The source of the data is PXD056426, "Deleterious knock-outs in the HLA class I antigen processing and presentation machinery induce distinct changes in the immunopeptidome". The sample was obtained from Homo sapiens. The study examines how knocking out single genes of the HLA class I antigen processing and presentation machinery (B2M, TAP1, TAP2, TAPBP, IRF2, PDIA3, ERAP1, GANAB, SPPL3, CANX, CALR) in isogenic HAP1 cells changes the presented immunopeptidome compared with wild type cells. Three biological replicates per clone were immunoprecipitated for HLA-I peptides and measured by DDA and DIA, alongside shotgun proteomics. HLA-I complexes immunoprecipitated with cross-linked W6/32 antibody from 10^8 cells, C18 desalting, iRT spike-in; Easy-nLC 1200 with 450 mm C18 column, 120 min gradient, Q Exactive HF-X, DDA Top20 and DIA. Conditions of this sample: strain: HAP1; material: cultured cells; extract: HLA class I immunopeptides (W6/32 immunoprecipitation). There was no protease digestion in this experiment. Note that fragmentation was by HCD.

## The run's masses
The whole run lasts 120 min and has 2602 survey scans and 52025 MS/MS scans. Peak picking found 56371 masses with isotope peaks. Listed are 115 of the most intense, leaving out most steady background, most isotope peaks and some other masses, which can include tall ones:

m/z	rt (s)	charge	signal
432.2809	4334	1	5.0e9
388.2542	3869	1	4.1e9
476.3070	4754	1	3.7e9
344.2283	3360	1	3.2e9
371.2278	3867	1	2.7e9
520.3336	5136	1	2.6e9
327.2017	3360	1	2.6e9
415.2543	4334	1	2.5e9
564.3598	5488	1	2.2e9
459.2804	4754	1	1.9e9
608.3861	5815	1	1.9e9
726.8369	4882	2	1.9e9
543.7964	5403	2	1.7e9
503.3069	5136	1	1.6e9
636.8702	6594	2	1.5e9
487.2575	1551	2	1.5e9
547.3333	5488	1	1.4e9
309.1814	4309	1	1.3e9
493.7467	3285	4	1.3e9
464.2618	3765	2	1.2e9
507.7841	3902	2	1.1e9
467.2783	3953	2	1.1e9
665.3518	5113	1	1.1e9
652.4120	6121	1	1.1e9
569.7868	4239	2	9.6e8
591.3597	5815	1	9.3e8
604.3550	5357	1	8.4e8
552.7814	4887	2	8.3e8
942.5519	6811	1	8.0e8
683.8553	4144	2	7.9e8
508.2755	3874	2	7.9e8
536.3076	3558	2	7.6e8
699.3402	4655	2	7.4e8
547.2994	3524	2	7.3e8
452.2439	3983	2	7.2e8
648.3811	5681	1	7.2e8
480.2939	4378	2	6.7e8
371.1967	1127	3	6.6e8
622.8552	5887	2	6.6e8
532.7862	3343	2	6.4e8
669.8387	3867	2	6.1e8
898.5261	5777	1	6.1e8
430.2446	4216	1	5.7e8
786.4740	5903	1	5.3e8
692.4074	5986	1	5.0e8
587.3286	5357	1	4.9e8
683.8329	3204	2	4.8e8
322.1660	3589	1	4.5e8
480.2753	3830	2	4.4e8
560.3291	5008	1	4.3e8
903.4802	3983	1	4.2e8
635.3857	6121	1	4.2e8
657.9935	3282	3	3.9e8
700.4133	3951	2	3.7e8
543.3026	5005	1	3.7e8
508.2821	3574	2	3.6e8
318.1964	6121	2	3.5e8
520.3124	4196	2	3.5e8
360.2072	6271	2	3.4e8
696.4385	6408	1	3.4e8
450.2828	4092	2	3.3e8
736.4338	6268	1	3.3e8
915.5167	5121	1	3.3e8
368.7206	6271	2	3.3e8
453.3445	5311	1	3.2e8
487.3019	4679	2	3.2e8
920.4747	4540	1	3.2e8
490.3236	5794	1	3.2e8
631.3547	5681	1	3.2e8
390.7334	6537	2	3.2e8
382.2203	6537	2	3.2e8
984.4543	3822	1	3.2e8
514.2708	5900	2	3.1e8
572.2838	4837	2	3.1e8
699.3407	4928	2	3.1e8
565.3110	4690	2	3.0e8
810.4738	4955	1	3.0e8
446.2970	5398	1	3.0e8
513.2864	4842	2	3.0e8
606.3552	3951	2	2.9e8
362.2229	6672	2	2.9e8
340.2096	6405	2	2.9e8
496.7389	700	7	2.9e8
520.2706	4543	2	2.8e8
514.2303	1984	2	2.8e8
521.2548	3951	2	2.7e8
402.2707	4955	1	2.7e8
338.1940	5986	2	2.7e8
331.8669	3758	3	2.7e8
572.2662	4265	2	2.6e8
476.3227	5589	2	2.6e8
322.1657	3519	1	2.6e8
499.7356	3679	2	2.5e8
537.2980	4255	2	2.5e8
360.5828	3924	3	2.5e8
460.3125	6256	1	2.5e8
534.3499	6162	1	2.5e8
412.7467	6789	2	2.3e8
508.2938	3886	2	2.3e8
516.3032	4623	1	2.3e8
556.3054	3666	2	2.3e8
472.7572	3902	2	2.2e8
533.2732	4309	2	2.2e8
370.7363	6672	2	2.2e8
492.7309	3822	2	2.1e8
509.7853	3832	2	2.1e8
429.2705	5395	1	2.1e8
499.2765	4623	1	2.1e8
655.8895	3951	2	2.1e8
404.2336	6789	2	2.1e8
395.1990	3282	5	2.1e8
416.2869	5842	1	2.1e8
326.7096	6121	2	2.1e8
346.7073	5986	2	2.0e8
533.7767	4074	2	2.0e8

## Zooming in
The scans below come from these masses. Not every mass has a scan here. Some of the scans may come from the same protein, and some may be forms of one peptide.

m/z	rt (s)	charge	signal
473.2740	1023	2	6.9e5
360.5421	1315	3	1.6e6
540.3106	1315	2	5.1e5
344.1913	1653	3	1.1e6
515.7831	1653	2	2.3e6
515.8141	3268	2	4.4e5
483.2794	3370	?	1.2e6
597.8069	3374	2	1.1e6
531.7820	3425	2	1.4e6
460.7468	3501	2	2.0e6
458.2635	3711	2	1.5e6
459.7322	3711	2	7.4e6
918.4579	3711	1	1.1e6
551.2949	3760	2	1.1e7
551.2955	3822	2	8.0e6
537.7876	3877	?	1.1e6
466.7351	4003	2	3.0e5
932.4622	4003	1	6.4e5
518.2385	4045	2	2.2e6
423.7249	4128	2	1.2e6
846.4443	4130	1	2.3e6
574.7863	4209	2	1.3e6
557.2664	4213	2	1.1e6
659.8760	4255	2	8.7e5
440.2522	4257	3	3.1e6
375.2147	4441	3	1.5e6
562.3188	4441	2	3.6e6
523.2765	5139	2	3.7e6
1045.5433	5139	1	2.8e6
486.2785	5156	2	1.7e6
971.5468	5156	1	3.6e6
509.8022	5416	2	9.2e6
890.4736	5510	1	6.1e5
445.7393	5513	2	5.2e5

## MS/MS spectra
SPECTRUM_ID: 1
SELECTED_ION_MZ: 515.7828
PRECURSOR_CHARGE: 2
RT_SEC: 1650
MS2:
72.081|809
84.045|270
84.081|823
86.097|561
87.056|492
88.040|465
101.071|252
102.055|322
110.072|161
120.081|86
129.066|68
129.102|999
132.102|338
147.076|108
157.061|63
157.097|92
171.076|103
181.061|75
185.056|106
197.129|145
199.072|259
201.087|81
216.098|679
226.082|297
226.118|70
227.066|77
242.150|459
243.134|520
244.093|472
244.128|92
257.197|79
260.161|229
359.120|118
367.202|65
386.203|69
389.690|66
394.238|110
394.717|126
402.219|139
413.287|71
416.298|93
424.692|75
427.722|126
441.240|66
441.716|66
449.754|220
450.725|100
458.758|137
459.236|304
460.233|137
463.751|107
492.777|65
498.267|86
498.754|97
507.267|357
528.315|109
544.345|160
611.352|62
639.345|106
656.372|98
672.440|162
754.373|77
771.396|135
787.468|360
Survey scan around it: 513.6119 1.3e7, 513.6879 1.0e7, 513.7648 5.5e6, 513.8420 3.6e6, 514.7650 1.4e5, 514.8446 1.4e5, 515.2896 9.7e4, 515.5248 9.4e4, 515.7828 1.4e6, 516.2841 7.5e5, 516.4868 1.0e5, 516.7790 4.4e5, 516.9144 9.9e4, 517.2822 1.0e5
Top hit: NEDKKGVQL (99%)
Source protein: Coatomer subunit delta (ARCN1, P48444)
Ion assignments:
imm V 72.081
imm E-H2O 84.045
imm K-NH3 84.081
imm L/I 86.097
a1 87.056
imm D 88.040
imm Q 101.071
imm E 102.055
GV-CO internal 129.102
y1 132.102
GV internal 157.097
a2 216.098
b2-H2O 226.082
b2-NH3 227.066
y2-H2O 242.150
y2-NH3 243.134
b2 244.093
DK internal 244.128
KK internal 257.197
y2 260.161
b3 359.120
b7++ 386.203
y7++ 394.238
KKGV internal 413.287
b8-NH3++ 441.716
y8-H2O++ 449.754
y8++ 458.758
precursor-NH3++ 507.267
y5 544.345
y6 672.440
b7-NH3 754.373
b7 771.396
y7 787.468

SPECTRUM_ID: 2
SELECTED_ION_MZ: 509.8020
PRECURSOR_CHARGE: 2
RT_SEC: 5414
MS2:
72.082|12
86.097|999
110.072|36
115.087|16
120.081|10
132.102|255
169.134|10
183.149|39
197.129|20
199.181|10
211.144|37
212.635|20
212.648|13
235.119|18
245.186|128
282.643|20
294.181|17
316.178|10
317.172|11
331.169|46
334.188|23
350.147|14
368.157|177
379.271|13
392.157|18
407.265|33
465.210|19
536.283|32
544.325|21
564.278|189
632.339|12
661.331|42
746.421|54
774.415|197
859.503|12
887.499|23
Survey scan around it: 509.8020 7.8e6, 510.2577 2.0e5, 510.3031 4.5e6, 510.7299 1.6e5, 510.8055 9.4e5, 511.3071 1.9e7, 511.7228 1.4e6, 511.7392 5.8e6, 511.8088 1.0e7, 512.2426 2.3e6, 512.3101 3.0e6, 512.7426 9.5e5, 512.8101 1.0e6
Top hit: TEHPVPIIL (99%)
Source protein: Serine/threonine-protein kinase LMTK2 (LMTK2, Q8IWU2)
Ion assignments:
imm V 72.082
imm L/I 86.097
imm H 110.072
y1 132.102
PV-CO internal 169.134
PI-CO internal 183.149
PV internal 197.129
PI internal 211.144
HP internal 235.119
y2 245.186
b5++ 282.643
PVP internal 294.181
b6++ 331.169
HPV internal 334.188
b3-H2O 350.147
b3 368.157
PVPI internal 407.265
b4 465.210
a5 536.283
b5 564.278
b6 661.331
a7 746.421
b7 774.415
a8 859.503
b8 887.499

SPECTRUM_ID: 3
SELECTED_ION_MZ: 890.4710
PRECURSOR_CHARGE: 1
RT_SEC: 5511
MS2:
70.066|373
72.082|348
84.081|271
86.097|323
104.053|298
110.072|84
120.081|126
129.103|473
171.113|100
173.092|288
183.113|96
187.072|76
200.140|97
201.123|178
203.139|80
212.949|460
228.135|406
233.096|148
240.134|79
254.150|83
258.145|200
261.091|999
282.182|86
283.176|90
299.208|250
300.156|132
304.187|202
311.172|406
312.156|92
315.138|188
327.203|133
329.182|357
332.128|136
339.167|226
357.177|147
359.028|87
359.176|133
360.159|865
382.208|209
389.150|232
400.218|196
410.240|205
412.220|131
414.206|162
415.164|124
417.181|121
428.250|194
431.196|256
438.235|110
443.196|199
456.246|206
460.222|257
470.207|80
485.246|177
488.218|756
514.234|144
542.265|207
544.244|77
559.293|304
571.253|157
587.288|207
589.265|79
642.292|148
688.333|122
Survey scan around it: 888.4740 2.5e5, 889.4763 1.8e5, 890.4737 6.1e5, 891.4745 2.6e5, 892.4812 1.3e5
Top hit: MEVAGVTAL (99%)
Source protein: 26S proteasome non-ATPase regulatory subunit 2 (PSMD2, Q13200)
Ion assignments:
imm V 72.082
imm L/I 86.097
imm M 104.053
y2 203.139
VAG internal 228.135
a2 233.096
GVT-H2O internal 240.134
GVT internal 258.145
b2 261.091
EVA internal 300.156
y3 304.187
VAGV internal 327.203
AGVT internal 329.182
EVAG internal 357.177
b3 360.159
b4 431.196
a5 460.222
b5-H2O 470.207
b5 488.218
a6 559.293
b6 587.288
b7 688.333

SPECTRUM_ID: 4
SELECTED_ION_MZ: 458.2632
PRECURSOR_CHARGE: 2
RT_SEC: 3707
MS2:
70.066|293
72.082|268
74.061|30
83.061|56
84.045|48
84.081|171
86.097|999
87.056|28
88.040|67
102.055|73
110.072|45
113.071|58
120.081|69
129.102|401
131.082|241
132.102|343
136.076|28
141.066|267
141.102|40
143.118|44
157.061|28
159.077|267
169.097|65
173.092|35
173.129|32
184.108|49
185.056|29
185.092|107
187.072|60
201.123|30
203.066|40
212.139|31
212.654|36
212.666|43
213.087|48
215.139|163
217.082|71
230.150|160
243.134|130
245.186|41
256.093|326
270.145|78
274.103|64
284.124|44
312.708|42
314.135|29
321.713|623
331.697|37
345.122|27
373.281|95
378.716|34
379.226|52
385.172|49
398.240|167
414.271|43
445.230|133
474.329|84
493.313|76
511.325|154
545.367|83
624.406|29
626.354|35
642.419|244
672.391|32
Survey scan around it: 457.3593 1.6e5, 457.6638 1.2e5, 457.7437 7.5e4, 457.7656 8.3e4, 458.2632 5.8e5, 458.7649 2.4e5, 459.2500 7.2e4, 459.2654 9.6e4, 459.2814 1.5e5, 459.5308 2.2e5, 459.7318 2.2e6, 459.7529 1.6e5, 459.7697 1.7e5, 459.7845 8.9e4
Top hit: ASDPATKLL (99%)
Source protein: A-kinase anchor protein 12 (AKAP12, Q02952)
Ion assignments:
imm P 70.066
imm T 74.061
imm K-NH3 84.081
imm L/I 86.097
imm D 88.040
a2 131.082
y1 132.102
b2-H2O 141.066
PA-CO internal 141.102
b2 159.077
PA internal 169.097
AT internal 173.092
SD-H2O internal 185.056
DP-CO internal 185.092
SD internal 203.066
TK-H2O internal 212.139
DP internal 213.087
TK internal 230.150
y2 245.186
b3-H2O 256.093
PAT internal 270.145
b3 274.103
DPA internal 284.124
y6-H2O++ 312.708
y6++ 321.713
y3 373.281
y7++ 379.226
DPAT internal 385.172
PATK internal 398.240
ATKL internal 414.271
y4 474.329
PATKL internal 511.325
y5 545.367
y6-H2O 624.406
y6 642.419

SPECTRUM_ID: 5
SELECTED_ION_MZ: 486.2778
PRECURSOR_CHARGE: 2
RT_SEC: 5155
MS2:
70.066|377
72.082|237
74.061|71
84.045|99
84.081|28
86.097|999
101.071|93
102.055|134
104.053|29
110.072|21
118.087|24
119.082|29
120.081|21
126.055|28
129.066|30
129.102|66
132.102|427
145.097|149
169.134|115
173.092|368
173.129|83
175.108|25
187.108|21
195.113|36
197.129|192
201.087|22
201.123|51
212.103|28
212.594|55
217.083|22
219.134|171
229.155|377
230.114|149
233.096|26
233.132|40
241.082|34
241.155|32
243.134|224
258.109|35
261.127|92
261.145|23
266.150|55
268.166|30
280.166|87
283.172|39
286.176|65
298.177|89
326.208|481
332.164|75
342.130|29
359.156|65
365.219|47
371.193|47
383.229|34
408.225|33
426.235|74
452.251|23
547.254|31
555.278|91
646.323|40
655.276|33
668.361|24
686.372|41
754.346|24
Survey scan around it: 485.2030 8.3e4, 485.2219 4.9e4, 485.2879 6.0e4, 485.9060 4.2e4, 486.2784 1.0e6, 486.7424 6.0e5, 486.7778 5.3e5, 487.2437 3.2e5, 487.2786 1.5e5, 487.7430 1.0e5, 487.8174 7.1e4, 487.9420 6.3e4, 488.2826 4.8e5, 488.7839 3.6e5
Top hit: TAIPVTQEL (98%)
Source protein: Inositol 1,4,5-trisphosphate-gated calcium channel ITPR2 (ITPR2, Q14571)
Ion assignments:
imm P 70.066
imm V 72.082
a1 74.061
imm E-H2O 84.045
imm L/I 86.097
imm Q 101.071
imm E 102.055
y1 132.102
a2 145.097
PV-CO internal 169.134
b2 173.092
VT-CO internal 173.129
PV internal 197.129
VT internal 201.123
TQ-H2O internal 212.103
TQ internal 230.114
y2-H2O 243.134
QE internal 258.109
y2 261.145
b3-H2O 268.166
PVT-H2O internal 280.166
b3 286.176
PVT internal 298.177
TQE internal 359.156
b4-H2O 365.219
y3-H2O 371.193
b4 383.229
PVTQ internal 426.235
PVTQE internal 555.278
y6-H2O 668.361
y6 686.372

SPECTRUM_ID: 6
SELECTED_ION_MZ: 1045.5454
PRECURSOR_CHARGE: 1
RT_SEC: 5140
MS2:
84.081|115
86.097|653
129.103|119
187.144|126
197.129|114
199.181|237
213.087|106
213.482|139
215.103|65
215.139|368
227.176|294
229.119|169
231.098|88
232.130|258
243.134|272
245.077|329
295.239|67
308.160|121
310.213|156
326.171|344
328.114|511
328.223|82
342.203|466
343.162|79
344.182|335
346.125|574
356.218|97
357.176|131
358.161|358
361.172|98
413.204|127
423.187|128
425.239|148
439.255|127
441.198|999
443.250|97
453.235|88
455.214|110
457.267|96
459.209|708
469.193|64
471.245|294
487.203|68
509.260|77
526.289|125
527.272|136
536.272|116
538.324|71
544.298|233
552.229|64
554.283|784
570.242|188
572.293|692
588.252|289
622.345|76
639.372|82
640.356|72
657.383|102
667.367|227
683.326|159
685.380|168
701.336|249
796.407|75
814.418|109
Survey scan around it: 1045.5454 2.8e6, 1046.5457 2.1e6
Top hit: ILDETLENV (99%)
Source protein: m7GpppN-mRNA hydrolase (DCP2, Q8IU60)
Ion assignments:
imm L/I 86.097
a2 199.181
b2 227.176
y2 232.130
ETL-H2O internal 326.171
DET-H2O internal 328.114
b3 342.203
y3-H2O 343.162
ETL internal 344.182
DET internal 346.125
LEN internal 357.176
LDE internal 358.161
y3 361.172
a4 443.250
b4-H2O 453.235
LDET internal 459.209
b4 471.245
a5 544.298
b5-H2O 554.283
b5 572.293
a6 657.383
b6-H2O 667.367
b6 685.380
b7-H2O 796.407
b7 814.418

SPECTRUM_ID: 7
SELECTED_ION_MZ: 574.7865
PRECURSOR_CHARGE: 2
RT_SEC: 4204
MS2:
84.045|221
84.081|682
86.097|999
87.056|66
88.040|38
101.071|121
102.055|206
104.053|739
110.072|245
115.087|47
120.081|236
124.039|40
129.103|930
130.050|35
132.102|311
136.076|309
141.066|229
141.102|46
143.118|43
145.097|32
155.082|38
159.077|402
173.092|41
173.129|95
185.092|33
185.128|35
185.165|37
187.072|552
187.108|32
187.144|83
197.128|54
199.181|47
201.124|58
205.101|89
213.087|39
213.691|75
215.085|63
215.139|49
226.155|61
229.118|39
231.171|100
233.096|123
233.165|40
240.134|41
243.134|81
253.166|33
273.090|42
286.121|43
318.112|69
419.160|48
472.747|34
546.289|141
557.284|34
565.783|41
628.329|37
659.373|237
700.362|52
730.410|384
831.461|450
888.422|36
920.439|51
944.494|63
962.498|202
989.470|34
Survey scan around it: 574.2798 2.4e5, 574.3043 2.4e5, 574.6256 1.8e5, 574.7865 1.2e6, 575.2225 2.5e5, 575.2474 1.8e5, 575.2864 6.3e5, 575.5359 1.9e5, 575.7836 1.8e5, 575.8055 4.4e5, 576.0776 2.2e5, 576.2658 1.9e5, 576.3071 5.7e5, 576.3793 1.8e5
Top hit: GEMTALREEL (99%)
Source protein: Cytoplasmic dynein 1 heavy chain 1 (DYNC1H1, Q14204)
Ion assignments:
imm E-H2O 84.045
imm L/I 86.097
imm E 102.055
imm M 104.053
y1 132.102
TA-CO internal 145.097
TA-H2O internal 155.082
a2 159.077
TA internal 173.092
AL internal 185.128
b2 187.072
MT-CO internal 205.101
MT-H2O internal 215.085
MT internal 233.096
y2-H2O 243.134
b3 318.112
b4 419.160
y8-H2O++ 472.747
y4 546.289
precursor-H2O++ 565.783
y5 659.373
y6 730.410
y7 831.461
b8 888.422
y8-H2O 944.494
y8 962.498

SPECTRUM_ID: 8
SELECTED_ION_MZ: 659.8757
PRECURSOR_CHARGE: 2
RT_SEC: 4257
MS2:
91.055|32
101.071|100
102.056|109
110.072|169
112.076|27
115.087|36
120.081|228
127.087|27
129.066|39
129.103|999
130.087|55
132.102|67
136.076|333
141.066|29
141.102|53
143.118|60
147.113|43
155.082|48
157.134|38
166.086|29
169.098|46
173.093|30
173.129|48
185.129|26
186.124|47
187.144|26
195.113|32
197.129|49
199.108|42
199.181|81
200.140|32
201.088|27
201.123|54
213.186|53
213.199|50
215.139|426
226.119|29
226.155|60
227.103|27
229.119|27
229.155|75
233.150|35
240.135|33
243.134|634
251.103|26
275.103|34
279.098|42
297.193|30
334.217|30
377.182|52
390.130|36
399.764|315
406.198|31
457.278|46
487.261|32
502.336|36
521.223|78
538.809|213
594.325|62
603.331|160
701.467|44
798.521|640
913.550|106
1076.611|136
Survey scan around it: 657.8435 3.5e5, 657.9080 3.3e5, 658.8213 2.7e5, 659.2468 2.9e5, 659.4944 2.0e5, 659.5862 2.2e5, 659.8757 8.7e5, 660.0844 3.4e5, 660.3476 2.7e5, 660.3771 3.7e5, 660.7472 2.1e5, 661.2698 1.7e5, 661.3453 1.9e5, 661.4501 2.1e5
Top hit: LEYDPAKRITL (99%)
Source protein: Dual specificity protein kinase CLK1 (CLK1, P49759)
Ion assignments:
imm E 102.056
y1 132.102
imm Y 136.076
PA-CO internal 141.102
PA internal 169.098
AK internal 200.140
a2 215.139
y2 233.150
b2 243.134
YD-CO internal 251.103
YD internal 279.098
PAK internal 297.193
y7++ 399.764
b3 406.198
y8++ 457.278
b8++ 487.261
y4 502.336
b4 521.223
y9++ 538.809
b10++ 594.325
y10++ 603.331
y6 701.467
y7 798.521
y8 913.550
y9 1076.611

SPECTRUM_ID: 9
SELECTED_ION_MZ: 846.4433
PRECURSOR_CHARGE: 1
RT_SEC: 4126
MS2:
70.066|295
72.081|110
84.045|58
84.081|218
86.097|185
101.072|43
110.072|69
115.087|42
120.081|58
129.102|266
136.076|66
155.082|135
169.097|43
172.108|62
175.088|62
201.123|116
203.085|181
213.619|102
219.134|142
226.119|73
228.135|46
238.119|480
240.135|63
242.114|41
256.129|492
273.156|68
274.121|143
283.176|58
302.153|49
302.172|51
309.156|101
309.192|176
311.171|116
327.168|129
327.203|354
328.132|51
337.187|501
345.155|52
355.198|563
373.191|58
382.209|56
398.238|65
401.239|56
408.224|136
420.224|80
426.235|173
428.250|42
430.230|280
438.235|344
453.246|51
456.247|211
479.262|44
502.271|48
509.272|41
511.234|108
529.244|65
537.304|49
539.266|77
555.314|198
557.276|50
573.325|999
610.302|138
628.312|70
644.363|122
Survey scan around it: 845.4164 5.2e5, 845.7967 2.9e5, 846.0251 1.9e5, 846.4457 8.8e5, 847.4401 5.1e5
Top hit: AMAPGTVTV (98%)
Source protein: Zinc finger protein ZFAT (ZFAT, Q9P243)
Ion assignments:
imm P 70.066
imm V 72.081
a2 175.088
y2-H2O 201.123
b2 203.085
y2 219.134
APG internal 226.119
PGT-H2O internal 238.119
PGT internal 256.129
b3 274.121
TVT internal 302.172
APGT internal 327.168
PGTV internal 355.198
y4-H2O 401.239
PGTVT internal 456.247
b6-H2O 511.234
b6 529.244
y6-H2O 555.314
y6 573.325
b7-H2O 610.302
b7 628.312
y7 644.363

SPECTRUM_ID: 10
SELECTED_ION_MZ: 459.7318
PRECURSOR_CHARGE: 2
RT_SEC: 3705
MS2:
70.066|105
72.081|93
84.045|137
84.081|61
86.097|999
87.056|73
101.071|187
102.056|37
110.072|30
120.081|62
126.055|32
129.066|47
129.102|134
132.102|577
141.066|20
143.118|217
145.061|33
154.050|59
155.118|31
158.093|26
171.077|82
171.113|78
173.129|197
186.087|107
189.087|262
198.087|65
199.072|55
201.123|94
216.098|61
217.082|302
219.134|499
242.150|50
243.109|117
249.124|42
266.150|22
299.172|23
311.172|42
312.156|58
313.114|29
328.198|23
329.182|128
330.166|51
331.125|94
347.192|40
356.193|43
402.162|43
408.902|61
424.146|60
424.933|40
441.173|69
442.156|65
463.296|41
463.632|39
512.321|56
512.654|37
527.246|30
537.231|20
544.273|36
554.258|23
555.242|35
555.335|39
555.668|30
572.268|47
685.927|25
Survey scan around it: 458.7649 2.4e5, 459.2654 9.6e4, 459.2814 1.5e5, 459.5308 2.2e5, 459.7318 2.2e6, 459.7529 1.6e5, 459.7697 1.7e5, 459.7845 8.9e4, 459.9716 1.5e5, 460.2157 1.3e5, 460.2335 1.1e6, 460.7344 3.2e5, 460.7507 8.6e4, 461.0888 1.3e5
Top hit: SENAGIQSL (99%)
Source protein: Ankycorbin (RAI14, Q9P0K7)
Ion assignments:
imm E-H2O 84.045
imm L/I 86.097
imm N 87.056
imm Q 101.071
imm E 102.056
AG internal 129.066
y1 132.102
GI-CO internal 143.118
NA-CO internal 158.093
GI internal 171.113
NA internal 186.087
a2 189.087
QS-H2O internal 198.087
b2-H2O 199.072
y2-H2O 201.123
QS internal 216.098
b2 217.082
y2 219.134
IQ internal 242.150
NAG internal 243.109
GIQ internal 299.172
b3-H2O 313.114
y3-H2O 329.182
y3-NH3 330.166
b3 331.125
y3 347.192
NAGI internal 356.193
b4 402.162
b5-H2O 441.173
b5-NH3 442.156
a6 544.273
b6-H2O 554.258
b6-NH3 555.242
b6 572.268

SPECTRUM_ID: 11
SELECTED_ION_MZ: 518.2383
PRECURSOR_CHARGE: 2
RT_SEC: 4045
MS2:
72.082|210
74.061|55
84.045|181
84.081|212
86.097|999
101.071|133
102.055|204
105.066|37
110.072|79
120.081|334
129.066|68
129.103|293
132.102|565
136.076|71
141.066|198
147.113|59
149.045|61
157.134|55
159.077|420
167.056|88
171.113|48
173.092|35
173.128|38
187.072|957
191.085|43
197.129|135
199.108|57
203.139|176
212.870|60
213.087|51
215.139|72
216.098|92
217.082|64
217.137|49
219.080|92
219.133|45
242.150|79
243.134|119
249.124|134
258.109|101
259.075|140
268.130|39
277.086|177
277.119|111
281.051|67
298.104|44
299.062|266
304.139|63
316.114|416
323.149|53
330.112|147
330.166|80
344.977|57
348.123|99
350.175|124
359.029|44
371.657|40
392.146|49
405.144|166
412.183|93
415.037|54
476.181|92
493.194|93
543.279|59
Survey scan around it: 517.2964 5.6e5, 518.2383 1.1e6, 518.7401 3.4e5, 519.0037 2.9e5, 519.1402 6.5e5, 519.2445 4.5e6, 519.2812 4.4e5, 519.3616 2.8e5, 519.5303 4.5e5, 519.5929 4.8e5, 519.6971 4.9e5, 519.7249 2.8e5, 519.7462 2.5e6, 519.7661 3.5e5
Top hit: GEEIGAEM(+15.99)AL (99%)
Source protein: 26S proteasome non-ATPase regulatory subunit 2 (PSMD2, Q13200)
Ion assignments:
imm E-H2O 84.045
imm L/I 86.097
imm E 102.055
y1 132.102
a2 159.077
b2 187.072
y2 203.139
IGA internal 242.150
GAE internal 258.109
b3-H2O 298.104
b3 316.114
AEM(+15.99)-H2O internal 330.112
AEM(+15.99) internal 348.123
y3 350.175
GAEM(+15.99) internal 405.144
y6-CH4SO 543.279

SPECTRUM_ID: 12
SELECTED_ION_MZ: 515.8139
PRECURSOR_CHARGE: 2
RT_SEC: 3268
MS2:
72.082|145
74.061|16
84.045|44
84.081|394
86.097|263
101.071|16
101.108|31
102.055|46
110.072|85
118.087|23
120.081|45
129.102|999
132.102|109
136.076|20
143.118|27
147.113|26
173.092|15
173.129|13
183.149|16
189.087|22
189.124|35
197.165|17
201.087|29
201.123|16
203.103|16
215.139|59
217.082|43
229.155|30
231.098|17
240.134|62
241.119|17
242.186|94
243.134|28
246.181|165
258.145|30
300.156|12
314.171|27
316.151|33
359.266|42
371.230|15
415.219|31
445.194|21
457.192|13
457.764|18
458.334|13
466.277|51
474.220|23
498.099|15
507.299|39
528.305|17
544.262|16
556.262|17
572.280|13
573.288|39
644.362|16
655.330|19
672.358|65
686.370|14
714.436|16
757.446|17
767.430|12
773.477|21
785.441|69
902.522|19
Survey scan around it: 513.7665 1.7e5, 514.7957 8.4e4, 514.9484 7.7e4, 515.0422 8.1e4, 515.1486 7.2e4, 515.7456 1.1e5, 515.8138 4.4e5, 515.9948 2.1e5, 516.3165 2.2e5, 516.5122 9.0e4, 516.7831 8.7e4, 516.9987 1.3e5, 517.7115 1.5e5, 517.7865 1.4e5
Top hit: KETDVVLKV (99%)
Source protein: A-kinase anchor protein 12 (AKAP12, Q02952)
Ion assignments:
imm V 72.082
imm T 74.061
imm E-H2O 84.045
imm K-NH3 84.081
imm L/I 86.097
a1 101.108
imm E 102.055
y1 118.087
y2-NH3 229.155
b2-H2O 240.134
b2-NH3 241.119
y2 246.181
b2 258.145
DVV internal 314.171
TDV internal 316.151
y3 359.266
TDVV internal 415.219
ETDV internal 445.194
b4-NH3 457.192
y4 458.334
b4 474.220
precursor-NH3++ 507.299
b5-NH3 556.262
b5 573.288
a6 644.362
b6-NH3 655.330
b6 672.358
a7 757.446
b7-H2O 767.430
y7 773.477
b7 785.441
y8 902.522

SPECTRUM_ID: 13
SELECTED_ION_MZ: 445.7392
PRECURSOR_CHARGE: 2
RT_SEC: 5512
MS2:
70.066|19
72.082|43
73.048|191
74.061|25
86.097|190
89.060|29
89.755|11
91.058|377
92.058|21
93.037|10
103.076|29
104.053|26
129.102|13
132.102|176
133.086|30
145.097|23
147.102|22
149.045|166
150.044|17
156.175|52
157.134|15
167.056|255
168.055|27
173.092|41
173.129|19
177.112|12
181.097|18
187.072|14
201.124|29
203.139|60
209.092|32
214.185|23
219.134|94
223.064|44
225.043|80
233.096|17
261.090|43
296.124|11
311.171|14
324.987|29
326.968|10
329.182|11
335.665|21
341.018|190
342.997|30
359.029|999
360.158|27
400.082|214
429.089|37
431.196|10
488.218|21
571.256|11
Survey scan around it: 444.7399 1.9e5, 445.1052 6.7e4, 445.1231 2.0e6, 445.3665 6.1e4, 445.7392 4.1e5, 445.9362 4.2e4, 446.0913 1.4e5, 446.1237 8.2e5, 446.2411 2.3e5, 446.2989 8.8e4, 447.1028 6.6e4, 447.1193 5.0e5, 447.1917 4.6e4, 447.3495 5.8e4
Same neutral mass as scan 3, in a different charge state and at about the same time. The peaks in common include scan 3's b2, b3, b4, b5 and y2.
Top hit: MEVAGVTAL (99%)
Source protein: 26S proteasome non-ATPase regulatory subunit 2 (PSMD2, Q13200)
Ion assignments:
imm V 72.082
imm T 74.061
imm L/I 86.097
imm M 104.053
y1 132.102
y2 203.139
a2 233.096
b2 261.090
b3 360.158
b4 431.196
b5 488.218

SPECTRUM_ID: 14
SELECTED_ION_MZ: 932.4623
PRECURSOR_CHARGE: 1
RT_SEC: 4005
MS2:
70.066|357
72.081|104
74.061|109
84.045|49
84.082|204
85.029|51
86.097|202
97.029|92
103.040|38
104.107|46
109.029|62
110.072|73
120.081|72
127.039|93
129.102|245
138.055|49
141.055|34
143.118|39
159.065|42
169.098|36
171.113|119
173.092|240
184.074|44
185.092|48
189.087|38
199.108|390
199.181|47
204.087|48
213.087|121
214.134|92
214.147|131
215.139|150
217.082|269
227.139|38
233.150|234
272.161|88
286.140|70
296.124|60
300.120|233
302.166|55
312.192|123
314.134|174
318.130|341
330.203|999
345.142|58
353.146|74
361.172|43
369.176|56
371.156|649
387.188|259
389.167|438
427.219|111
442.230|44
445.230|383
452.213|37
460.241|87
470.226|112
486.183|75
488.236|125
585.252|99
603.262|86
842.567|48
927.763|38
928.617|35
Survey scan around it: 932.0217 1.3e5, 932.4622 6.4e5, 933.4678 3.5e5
Top hit: SETAVDPTL (99%)
Source protein: Intermembrane lipid transfer protein VPS13A (VPS13A, Q96RL7)
Ion assignments:
imm P 70.066
imm V 72.081
imm T 74.061
imm E-H2O 84.045
imm L/I 86.097
AV-CO internal 143.118
AV internal 171.113
TA internal 173.092
DP-CO internal 185.092
a2 189.087
PT internal 199.108
DP internal 213.087
y2-H2O 215.139
b2 217.082
y2 233.150
TAV internal 272.161
AVD internal 286.140
DPT-H2O internal 296.124
y3-H2O 312.192
DPT internal 314.134
b3 318.130
y3 330.203
a4 361.172
b4-H2O 371.156
TAVD internal 387.188
b4 389.167
y4-H2O 427.219
y4 445.230
a5 460.241
b5-H2O 470.226
b5 488.236
b6-H2O 585.252
b6 603.262

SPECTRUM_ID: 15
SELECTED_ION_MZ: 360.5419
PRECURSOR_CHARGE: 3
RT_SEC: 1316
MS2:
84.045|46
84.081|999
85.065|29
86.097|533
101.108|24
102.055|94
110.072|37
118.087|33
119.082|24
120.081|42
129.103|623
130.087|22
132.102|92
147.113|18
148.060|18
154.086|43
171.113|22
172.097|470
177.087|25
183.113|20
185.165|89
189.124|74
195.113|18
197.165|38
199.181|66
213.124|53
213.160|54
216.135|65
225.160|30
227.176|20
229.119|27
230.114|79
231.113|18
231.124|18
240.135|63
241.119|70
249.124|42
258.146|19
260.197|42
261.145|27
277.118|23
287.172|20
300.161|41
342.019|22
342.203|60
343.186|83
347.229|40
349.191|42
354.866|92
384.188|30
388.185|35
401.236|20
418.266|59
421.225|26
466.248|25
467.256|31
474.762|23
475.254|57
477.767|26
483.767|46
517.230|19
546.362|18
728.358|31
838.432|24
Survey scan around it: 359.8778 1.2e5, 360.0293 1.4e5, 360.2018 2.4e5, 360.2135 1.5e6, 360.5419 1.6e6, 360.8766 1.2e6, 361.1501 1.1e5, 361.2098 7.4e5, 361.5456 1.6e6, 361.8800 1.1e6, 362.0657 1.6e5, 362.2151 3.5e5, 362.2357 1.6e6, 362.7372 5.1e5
Top hit: KEFEKASKI (99%)
Source protein: Telomeric repeat-binding factor 2 (TERF2, Q15554)
Ion assignments:
imm E-H2O 84.045
imm K-NH3 84.081
imm L/I 86.097
a1 101.108
imm E 102.055
imm F 120.081
y1 132.102
b2-H2O 240.135
b2-NH3 241.119
b2 258.146
y2 260.197
KAS internal 287.172
y3 347.229
precursor-NH3+++ 354.866
b3-NH3 388.185
y4-NH3 401.236
y4 418.266
b8-NH3++ 466.248
y8-H2O++ 467.256
b8++ 474.762
b4-NH3 517.230
y5 546.362

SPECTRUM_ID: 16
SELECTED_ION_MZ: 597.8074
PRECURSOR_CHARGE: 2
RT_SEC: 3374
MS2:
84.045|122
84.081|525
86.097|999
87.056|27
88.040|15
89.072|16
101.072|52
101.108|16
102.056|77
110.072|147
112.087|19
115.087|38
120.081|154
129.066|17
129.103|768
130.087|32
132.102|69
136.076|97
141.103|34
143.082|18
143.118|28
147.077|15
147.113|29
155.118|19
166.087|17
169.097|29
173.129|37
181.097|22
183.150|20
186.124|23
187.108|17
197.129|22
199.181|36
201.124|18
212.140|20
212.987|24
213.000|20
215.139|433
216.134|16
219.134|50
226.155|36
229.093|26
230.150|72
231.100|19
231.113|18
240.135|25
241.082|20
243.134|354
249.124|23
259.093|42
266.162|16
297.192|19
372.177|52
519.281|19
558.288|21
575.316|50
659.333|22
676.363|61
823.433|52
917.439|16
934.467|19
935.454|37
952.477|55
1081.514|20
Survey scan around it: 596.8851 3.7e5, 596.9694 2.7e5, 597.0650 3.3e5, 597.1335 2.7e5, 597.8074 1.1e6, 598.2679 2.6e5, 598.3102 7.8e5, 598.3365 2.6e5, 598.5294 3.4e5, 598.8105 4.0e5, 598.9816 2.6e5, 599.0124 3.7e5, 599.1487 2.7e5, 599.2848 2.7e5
Top hit: IEEFTKNNSL (99%)
Source protein: NADH-ubiquinone oxidoreductase chain 2 (MT-ND2, P03891)
Ion assignments:
imm E-H2O 84.045
imm K-NH3 84.081
imm L/I 86.097
imm N 87.056
imm K 101.108
imm E 102.056
imm F 120.081
y1 132.102
y2-H2O 201.124
TK-H2O internal 212.140
a2 215.139
y2 219.134
NN internal 229.093
TK internal 230.150
EE-CO internal 231.100
FT-H2O internal 231.113
EE-H2O internal 241.082
b2 243.134
FT internal 249.124
EE internal 259.093
b3 372.177
y5-NH3 558.288
y5 575.316
y6-NH3 659.333
y6 676.363
y7 823.433
y8-H2O 934.467
y8-NH3 935.454
y8 952.477
y9 1081.514

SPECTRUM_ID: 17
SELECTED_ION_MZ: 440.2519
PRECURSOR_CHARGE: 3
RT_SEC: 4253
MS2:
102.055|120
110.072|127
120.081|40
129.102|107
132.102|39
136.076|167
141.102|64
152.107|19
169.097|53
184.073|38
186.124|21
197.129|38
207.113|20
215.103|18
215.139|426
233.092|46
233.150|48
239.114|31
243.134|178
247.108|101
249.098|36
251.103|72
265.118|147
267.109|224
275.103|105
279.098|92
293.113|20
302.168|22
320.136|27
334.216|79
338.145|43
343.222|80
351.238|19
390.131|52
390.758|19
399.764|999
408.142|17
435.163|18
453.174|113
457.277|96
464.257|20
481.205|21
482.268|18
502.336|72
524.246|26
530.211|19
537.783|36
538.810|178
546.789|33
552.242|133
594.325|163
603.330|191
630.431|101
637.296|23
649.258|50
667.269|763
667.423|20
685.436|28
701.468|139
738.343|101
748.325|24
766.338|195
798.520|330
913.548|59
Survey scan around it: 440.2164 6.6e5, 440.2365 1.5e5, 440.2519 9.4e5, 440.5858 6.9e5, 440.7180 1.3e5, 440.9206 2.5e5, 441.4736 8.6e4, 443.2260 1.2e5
The same neutral mass as scan 8, in a different charge state and at about the same time. The peaks in common include scan 8's y4, y6, y7, y7++, y8, y8++, y9++ and y10++.
Top hit: LEYDPAKRITL (99%)
Source protein: Dual specificity protein kinase CLK1 (CLK1, P49759)
Ion assignments:
imm E 102.055
y1 132.102
imm Y 136.076
PA-CO internal 141.102
PA internal 169.097
a2 215.139
y2 233.150
b2 243.134
YD-CO internal 251.103
EY-CO internal 265.118
EY-H2O internal 275.103
YD internal 279.098
EY internal 293.113
y6++ 351.238
EYD-H2O internal 390.131
y7-H2O++ 390.758
y7++ 399.764
EYD internal 408.142
y8++ 457.277
y4 502.336
y9++ 538.810
b10++ 594.325
y10++ 603.330
y5 630.431
PAKRIT internal 667.423
y6 701.468
y7 798.520
y8 913.548

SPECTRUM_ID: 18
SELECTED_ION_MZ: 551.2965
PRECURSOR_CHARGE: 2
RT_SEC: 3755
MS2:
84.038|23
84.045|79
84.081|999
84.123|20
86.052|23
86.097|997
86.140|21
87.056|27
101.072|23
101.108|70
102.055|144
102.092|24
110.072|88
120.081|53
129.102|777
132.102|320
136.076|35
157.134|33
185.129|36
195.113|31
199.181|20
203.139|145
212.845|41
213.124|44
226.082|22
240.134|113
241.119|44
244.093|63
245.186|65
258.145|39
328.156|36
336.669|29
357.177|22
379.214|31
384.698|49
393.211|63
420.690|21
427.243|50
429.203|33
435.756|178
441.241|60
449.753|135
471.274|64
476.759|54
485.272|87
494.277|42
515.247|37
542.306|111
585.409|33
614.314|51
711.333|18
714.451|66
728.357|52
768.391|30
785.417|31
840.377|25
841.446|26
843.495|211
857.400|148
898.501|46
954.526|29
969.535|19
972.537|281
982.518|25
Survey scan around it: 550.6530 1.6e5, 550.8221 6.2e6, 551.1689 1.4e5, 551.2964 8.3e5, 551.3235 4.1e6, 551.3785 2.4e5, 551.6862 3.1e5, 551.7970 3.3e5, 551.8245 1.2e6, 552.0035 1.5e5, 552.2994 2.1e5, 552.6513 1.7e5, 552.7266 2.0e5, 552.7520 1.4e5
Top hit: KEQEVNELL (99%)
Source protein: Ankycorbin (RAI14, Q9P0K7)
Ion assignments:
imm E-H2O 84.045
imm K-NH3 84.081
imm L/I 86.097
imm N 87.056
imm Q 101.072
a1 101.108
imm E 102.055
y1 132.102
b2-H2O 240.134
b2-NH3 241.119
y2 245.186
b2 258.145
QEV internal 357.177
b7-NH3++ 420.690
b7++ 429.203
b4 515.247
b5 614.314
b6-NH3 711.333
b6 728.357
b7-NH3 840.377
b7 857.400
Probable second peptide in the scan: KEEERLIAL, 2+, precursor 550.82. Ions: y2 203.139, y5 585.409, y6 714.451, b6 785.417, y7 843.495, b7 898.501, b8 969.535, y8 972.537

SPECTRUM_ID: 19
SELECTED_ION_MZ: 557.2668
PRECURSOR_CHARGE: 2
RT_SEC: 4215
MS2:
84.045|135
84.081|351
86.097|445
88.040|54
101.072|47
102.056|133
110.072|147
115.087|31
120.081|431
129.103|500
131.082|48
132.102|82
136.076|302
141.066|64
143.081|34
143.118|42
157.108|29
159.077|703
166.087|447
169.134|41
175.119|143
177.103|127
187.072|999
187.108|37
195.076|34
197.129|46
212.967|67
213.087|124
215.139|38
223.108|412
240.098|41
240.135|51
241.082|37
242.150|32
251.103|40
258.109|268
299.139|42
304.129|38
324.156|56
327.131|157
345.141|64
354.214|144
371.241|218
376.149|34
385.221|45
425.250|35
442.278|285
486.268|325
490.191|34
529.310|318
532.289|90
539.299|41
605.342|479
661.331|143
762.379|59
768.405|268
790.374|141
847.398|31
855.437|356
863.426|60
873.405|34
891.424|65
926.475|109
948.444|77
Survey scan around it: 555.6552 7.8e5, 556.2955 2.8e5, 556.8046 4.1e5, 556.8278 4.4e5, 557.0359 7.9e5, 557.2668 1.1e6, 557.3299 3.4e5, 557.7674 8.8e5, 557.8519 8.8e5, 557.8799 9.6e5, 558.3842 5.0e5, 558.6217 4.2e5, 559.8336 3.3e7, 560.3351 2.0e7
Top hit: REVFEETGF (99%)
Source protein: m7GpppN-mRNA hydrolase (DCP2, Q8IU60)
Ion assignments:
imm E-H2O 84.045
imm E 102.056
imm F 120.081
y1 166.087
y2 223.108
y3 324.156
b3 385.221
b4 532.289
b5 661.331
a6 762.379
b6 790.374
a7 863.426
b7-H2O 873.405
b7 891.424
b8 948.444

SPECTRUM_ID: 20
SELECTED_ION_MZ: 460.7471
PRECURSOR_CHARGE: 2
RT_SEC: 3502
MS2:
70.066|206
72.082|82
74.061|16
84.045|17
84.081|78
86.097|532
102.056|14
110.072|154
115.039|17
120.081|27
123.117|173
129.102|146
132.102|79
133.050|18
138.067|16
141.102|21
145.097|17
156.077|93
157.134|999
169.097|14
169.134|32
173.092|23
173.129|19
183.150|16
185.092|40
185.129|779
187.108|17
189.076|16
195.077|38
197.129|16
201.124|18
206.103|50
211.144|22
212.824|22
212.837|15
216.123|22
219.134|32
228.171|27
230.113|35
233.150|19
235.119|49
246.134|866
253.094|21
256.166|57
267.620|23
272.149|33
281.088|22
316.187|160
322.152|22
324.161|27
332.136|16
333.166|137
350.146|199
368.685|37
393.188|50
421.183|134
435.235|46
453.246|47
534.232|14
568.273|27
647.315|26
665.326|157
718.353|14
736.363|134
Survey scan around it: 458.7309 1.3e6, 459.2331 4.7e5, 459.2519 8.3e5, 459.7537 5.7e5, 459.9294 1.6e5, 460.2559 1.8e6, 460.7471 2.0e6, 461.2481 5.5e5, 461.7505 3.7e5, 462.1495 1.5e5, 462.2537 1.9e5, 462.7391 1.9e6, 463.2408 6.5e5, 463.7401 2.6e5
Top hit: ALAPDHPSL (99%)
Source protein: Nephrocystin-3 (NPHP3, Q7Z494)
Ion assignments:
imm P 70.066
imm L/I 86.097
imm H 110.072
y1 132.102
AP-CO internal 141.102
a2 157.134
AP internal 169.097
PS internal 185.092
b2 185.129
y2-H2O 201.124
y2 219.134
a3 228.171
HP internal 235.119
DH internal 253.094
b3 256.166
y3 316.187
HPS internal 322.152
y6-H2O++ 324.161
y6++ 333.166
PDH internal 350.146
y7++ 368.685
APDH internal 421.183
y4-H2O 435.235
y4 453.246
PDHPS internal 534.232
y5 568.273
y6-H2O 647.315
y6 665.326
y7-H2O 718.353
y7 736.363

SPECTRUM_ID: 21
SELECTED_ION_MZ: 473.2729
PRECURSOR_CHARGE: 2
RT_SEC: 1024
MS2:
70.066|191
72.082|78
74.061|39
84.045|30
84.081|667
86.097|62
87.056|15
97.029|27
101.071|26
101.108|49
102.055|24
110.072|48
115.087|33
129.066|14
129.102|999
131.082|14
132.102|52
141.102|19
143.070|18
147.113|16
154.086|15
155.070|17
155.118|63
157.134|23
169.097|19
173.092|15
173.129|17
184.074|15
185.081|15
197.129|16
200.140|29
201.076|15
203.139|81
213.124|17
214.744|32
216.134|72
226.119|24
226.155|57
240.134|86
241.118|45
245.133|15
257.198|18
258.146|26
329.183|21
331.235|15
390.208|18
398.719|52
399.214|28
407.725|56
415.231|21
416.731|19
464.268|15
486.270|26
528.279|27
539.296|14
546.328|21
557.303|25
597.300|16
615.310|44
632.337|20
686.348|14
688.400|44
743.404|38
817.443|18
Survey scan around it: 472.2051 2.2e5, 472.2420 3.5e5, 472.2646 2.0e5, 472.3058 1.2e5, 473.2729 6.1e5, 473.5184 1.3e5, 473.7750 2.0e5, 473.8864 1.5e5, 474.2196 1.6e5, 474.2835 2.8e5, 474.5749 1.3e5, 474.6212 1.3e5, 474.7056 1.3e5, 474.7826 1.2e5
Top hit: KEAAGASKAL (99%)
Source protein: Inner centromere protein (INCENP, Q9NQS7)
Ion assignments:
imm E-H2O 84.045
imm K-NH3 84.081
imm L/I 86.097
a1 101.108
imm E 102.055
y1 132.102
y2 203.139
b2-H2O 240.134
b2-NH3 241.118
b2 258.146
b3 329.183
y3 331.235
b9-H2O++ 398.719
b9-NH3++ 399.214
b9++ 407.725
precursor-H2O++ 464.268
b6 528.279
y6 546.328
b7-H2O 597.300
b7 615.310
y8 688.400
b8 743.404
y9 817.443

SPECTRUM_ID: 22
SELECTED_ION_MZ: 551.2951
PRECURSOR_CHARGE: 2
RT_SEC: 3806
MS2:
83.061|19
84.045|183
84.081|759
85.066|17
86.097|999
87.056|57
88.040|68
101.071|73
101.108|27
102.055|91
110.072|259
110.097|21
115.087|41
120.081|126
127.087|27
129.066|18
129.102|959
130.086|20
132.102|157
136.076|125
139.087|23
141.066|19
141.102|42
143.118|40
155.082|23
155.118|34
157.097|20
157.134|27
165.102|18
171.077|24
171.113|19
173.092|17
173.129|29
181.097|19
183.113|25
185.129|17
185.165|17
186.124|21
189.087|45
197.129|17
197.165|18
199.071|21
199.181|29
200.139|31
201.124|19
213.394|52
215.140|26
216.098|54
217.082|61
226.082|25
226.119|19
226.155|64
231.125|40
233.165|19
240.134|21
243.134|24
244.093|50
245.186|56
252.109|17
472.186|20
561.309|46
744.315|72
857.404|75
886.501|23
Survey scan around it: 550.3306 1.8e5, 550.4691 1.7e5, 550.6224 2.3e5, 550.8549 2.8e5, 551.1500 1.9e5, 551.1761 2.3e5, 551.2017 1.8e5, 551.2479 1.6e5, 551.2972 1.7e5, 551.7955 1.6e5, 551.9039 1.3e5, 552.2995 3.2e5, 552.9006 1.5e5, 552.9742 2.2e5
Top hit: KENEIQDLL (35%); or SQEADNVLIL (15%)
More than one peptide fits the precursor and some of the fragments.
Source protein: Nephrocystin-3 (NPHP3, Q7Z494), if the peptide is right
Ion assignments, taking the likeliest candidate:
imm E-H2O 84.045
imm K-NH3 84.081
imm L/I 86.097
imm N 87.056
imm D 88.040
imm Q 101.071
a1 101.108
imm E 102.055
y1 132.102
b2-H2O 240.134
y2 245.186
b7 857.404

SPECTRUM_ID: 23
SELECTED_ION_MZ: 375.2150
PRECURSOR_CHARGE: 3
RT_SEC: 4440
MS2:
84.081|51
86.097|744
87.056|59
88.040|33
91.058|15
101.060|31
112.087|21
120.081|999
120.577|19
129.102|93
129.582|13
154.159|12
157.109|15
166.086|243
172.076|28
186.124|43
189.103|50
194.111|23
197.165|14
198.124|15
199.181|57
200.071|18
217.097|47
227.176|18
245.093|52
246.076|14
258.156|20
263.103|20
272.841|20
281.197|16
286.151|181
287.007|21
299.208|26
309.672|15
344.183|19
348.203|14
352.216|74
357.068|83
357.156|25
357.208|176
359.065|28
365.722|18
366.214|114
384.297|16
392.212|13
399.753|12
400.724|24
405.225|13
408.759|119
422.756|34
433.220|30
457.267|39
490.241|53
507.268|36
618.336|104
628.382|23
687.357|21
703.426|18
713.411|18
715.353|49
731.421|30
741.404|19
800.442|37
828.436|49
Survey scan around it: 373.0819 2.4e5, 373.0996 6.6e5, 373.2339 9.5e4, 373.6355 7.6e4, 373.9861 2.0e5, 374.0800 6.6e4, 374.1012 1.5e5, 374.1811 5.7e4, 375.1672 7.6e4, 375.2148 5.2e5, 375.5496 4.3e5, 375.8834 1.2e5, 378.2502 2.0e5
Top hit: REFGKIINF (99%)
Source protein: Intermembrane lipid transfer protein VPS13A (VPS13A, Q96RL7)
Ion assignments:
imm K-NH3 84.081
imm L/I 86.097
imm N 87.056
imm R-NH3 112.087
imm F 120.081
y1 166.086
GK internal 186.124
II-CO internal 199.181
II internal 227.176
a2 258.156
y2-NH3 263.103
b2 286.151
GKI internal 299.208
b5++ 309.672
b6-H2O++ 357.208
b6++ 366.214
a3 405.225
b7++ 422.756
b3 433.220
b4 490.241
b5 618.336
a6 703.426
b6-H2O 713.411
b6 731.421

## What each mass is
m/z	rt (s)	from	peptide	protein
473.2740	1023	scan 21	KEAAGASKAL	INCENP
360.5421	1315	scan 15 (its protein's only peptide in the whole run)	KEFEKASKI	TERF2 (rests on one peptide)
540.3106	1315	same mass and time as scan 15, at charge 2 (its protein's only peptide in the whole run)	KEFEKASKI	TERF2 (rests on one peptide)
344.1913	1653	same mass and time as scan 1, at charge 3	NEDKKGVQL	ARCN1
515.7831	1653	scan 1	NEDKKGVQL	ARCN1
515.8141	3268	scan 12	KETDVVLKV	AKAP12
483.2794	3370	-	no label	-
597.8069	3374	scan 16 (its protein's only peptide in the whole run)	IEEFTKNNSL	MT-ND2 (rests on one peptide)
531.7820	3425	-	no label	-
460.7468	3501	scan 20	ALAPDHPSL	NPHP3
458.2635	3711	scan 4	ASDPATKLL	AKAP12
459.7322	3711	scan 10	SENAGIQSL	RAI14
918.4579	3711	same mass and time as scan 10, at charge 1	SENAGIQSL	RAI14
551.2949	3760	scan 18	KEQEVNELL	RAI14
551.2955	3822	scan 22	KENEIQDLL (only a guess)	NPHP3, if the peptide is right
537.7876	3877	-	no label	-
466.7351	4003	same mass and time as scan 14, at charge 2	SETAVDPTL	VPS13A
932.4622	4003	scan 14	SETAVDPTL	VPS13A
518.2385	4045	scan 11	GEEIGAEM(+15.99)AL	PSMD2
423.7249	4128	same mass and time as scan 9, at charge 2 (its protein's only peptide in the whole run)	AMAPGTVTV	ZFAT (rests on one peptide)
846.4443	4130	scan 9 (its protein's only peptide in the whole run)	AMAPGTVTV	ZFAT (rests on one peptide)
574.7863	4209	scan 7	GEMTALREEL	DYNC1H1
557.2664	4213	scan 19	REVFEETGF	DCP2
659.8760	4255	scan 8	LEYDPAKRITL	CLK1
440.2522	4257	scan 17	LEYDPAKRITL	CLK1
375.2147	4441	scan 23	REFGKIINF	VPS13A
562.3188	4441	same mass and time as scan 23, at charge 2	REFGKIINF	VPS13A
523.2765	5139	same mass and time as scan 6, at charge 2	ILDETLENV	DCP2
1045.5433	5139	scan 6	ILDETLENV	DCP2
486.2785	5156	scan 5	TAIPVTQEL	ITPR2
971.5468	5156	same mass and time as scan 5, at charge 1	TAIPVTQEL	ITPR2
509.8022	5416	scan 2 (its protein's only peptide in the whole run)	TEHPVPIIL	LMTK2 (rests on one peptide)
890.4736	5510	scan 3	MEVAGVTAL	PSMD2
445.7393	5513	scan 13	MEVAGVTAL	PSMD2

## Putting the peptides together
- Scans 3, 11 and 13: 2 peptides of 26S proteasome non-ATPase regulatory subunit 2 (PSMD2, Q13200). These scans cover residues 512-520 and 663-672 of its 908 residues.
- Scans 4 and 12: 2 peptides of A-kinase anchor protein 12 (AKAP12, Q02952). These scans cover residues 48-56 and 1088-1096 of its 1782 residues.
- Scans 6 and 19: 2 peptides of m7GpppN-mRNA hydrolase (DCP2, Q8IU60). These scans cover residues 104-112 and 143-151 of its 420 residues.
- Scans 10 and 18: 2 peptides of Ankycorbin (RAI14, Q9P0K7). These scans cover residues 228-236 and 845-853 of its 980 residues.
- Scans 14 and 23: 2 peptides of Intermembrane lipid transfer protein VPS13A (VPS13A, Q96RL7). These scans cover residues 473-481 and 3143-3151 of its 3174 residues.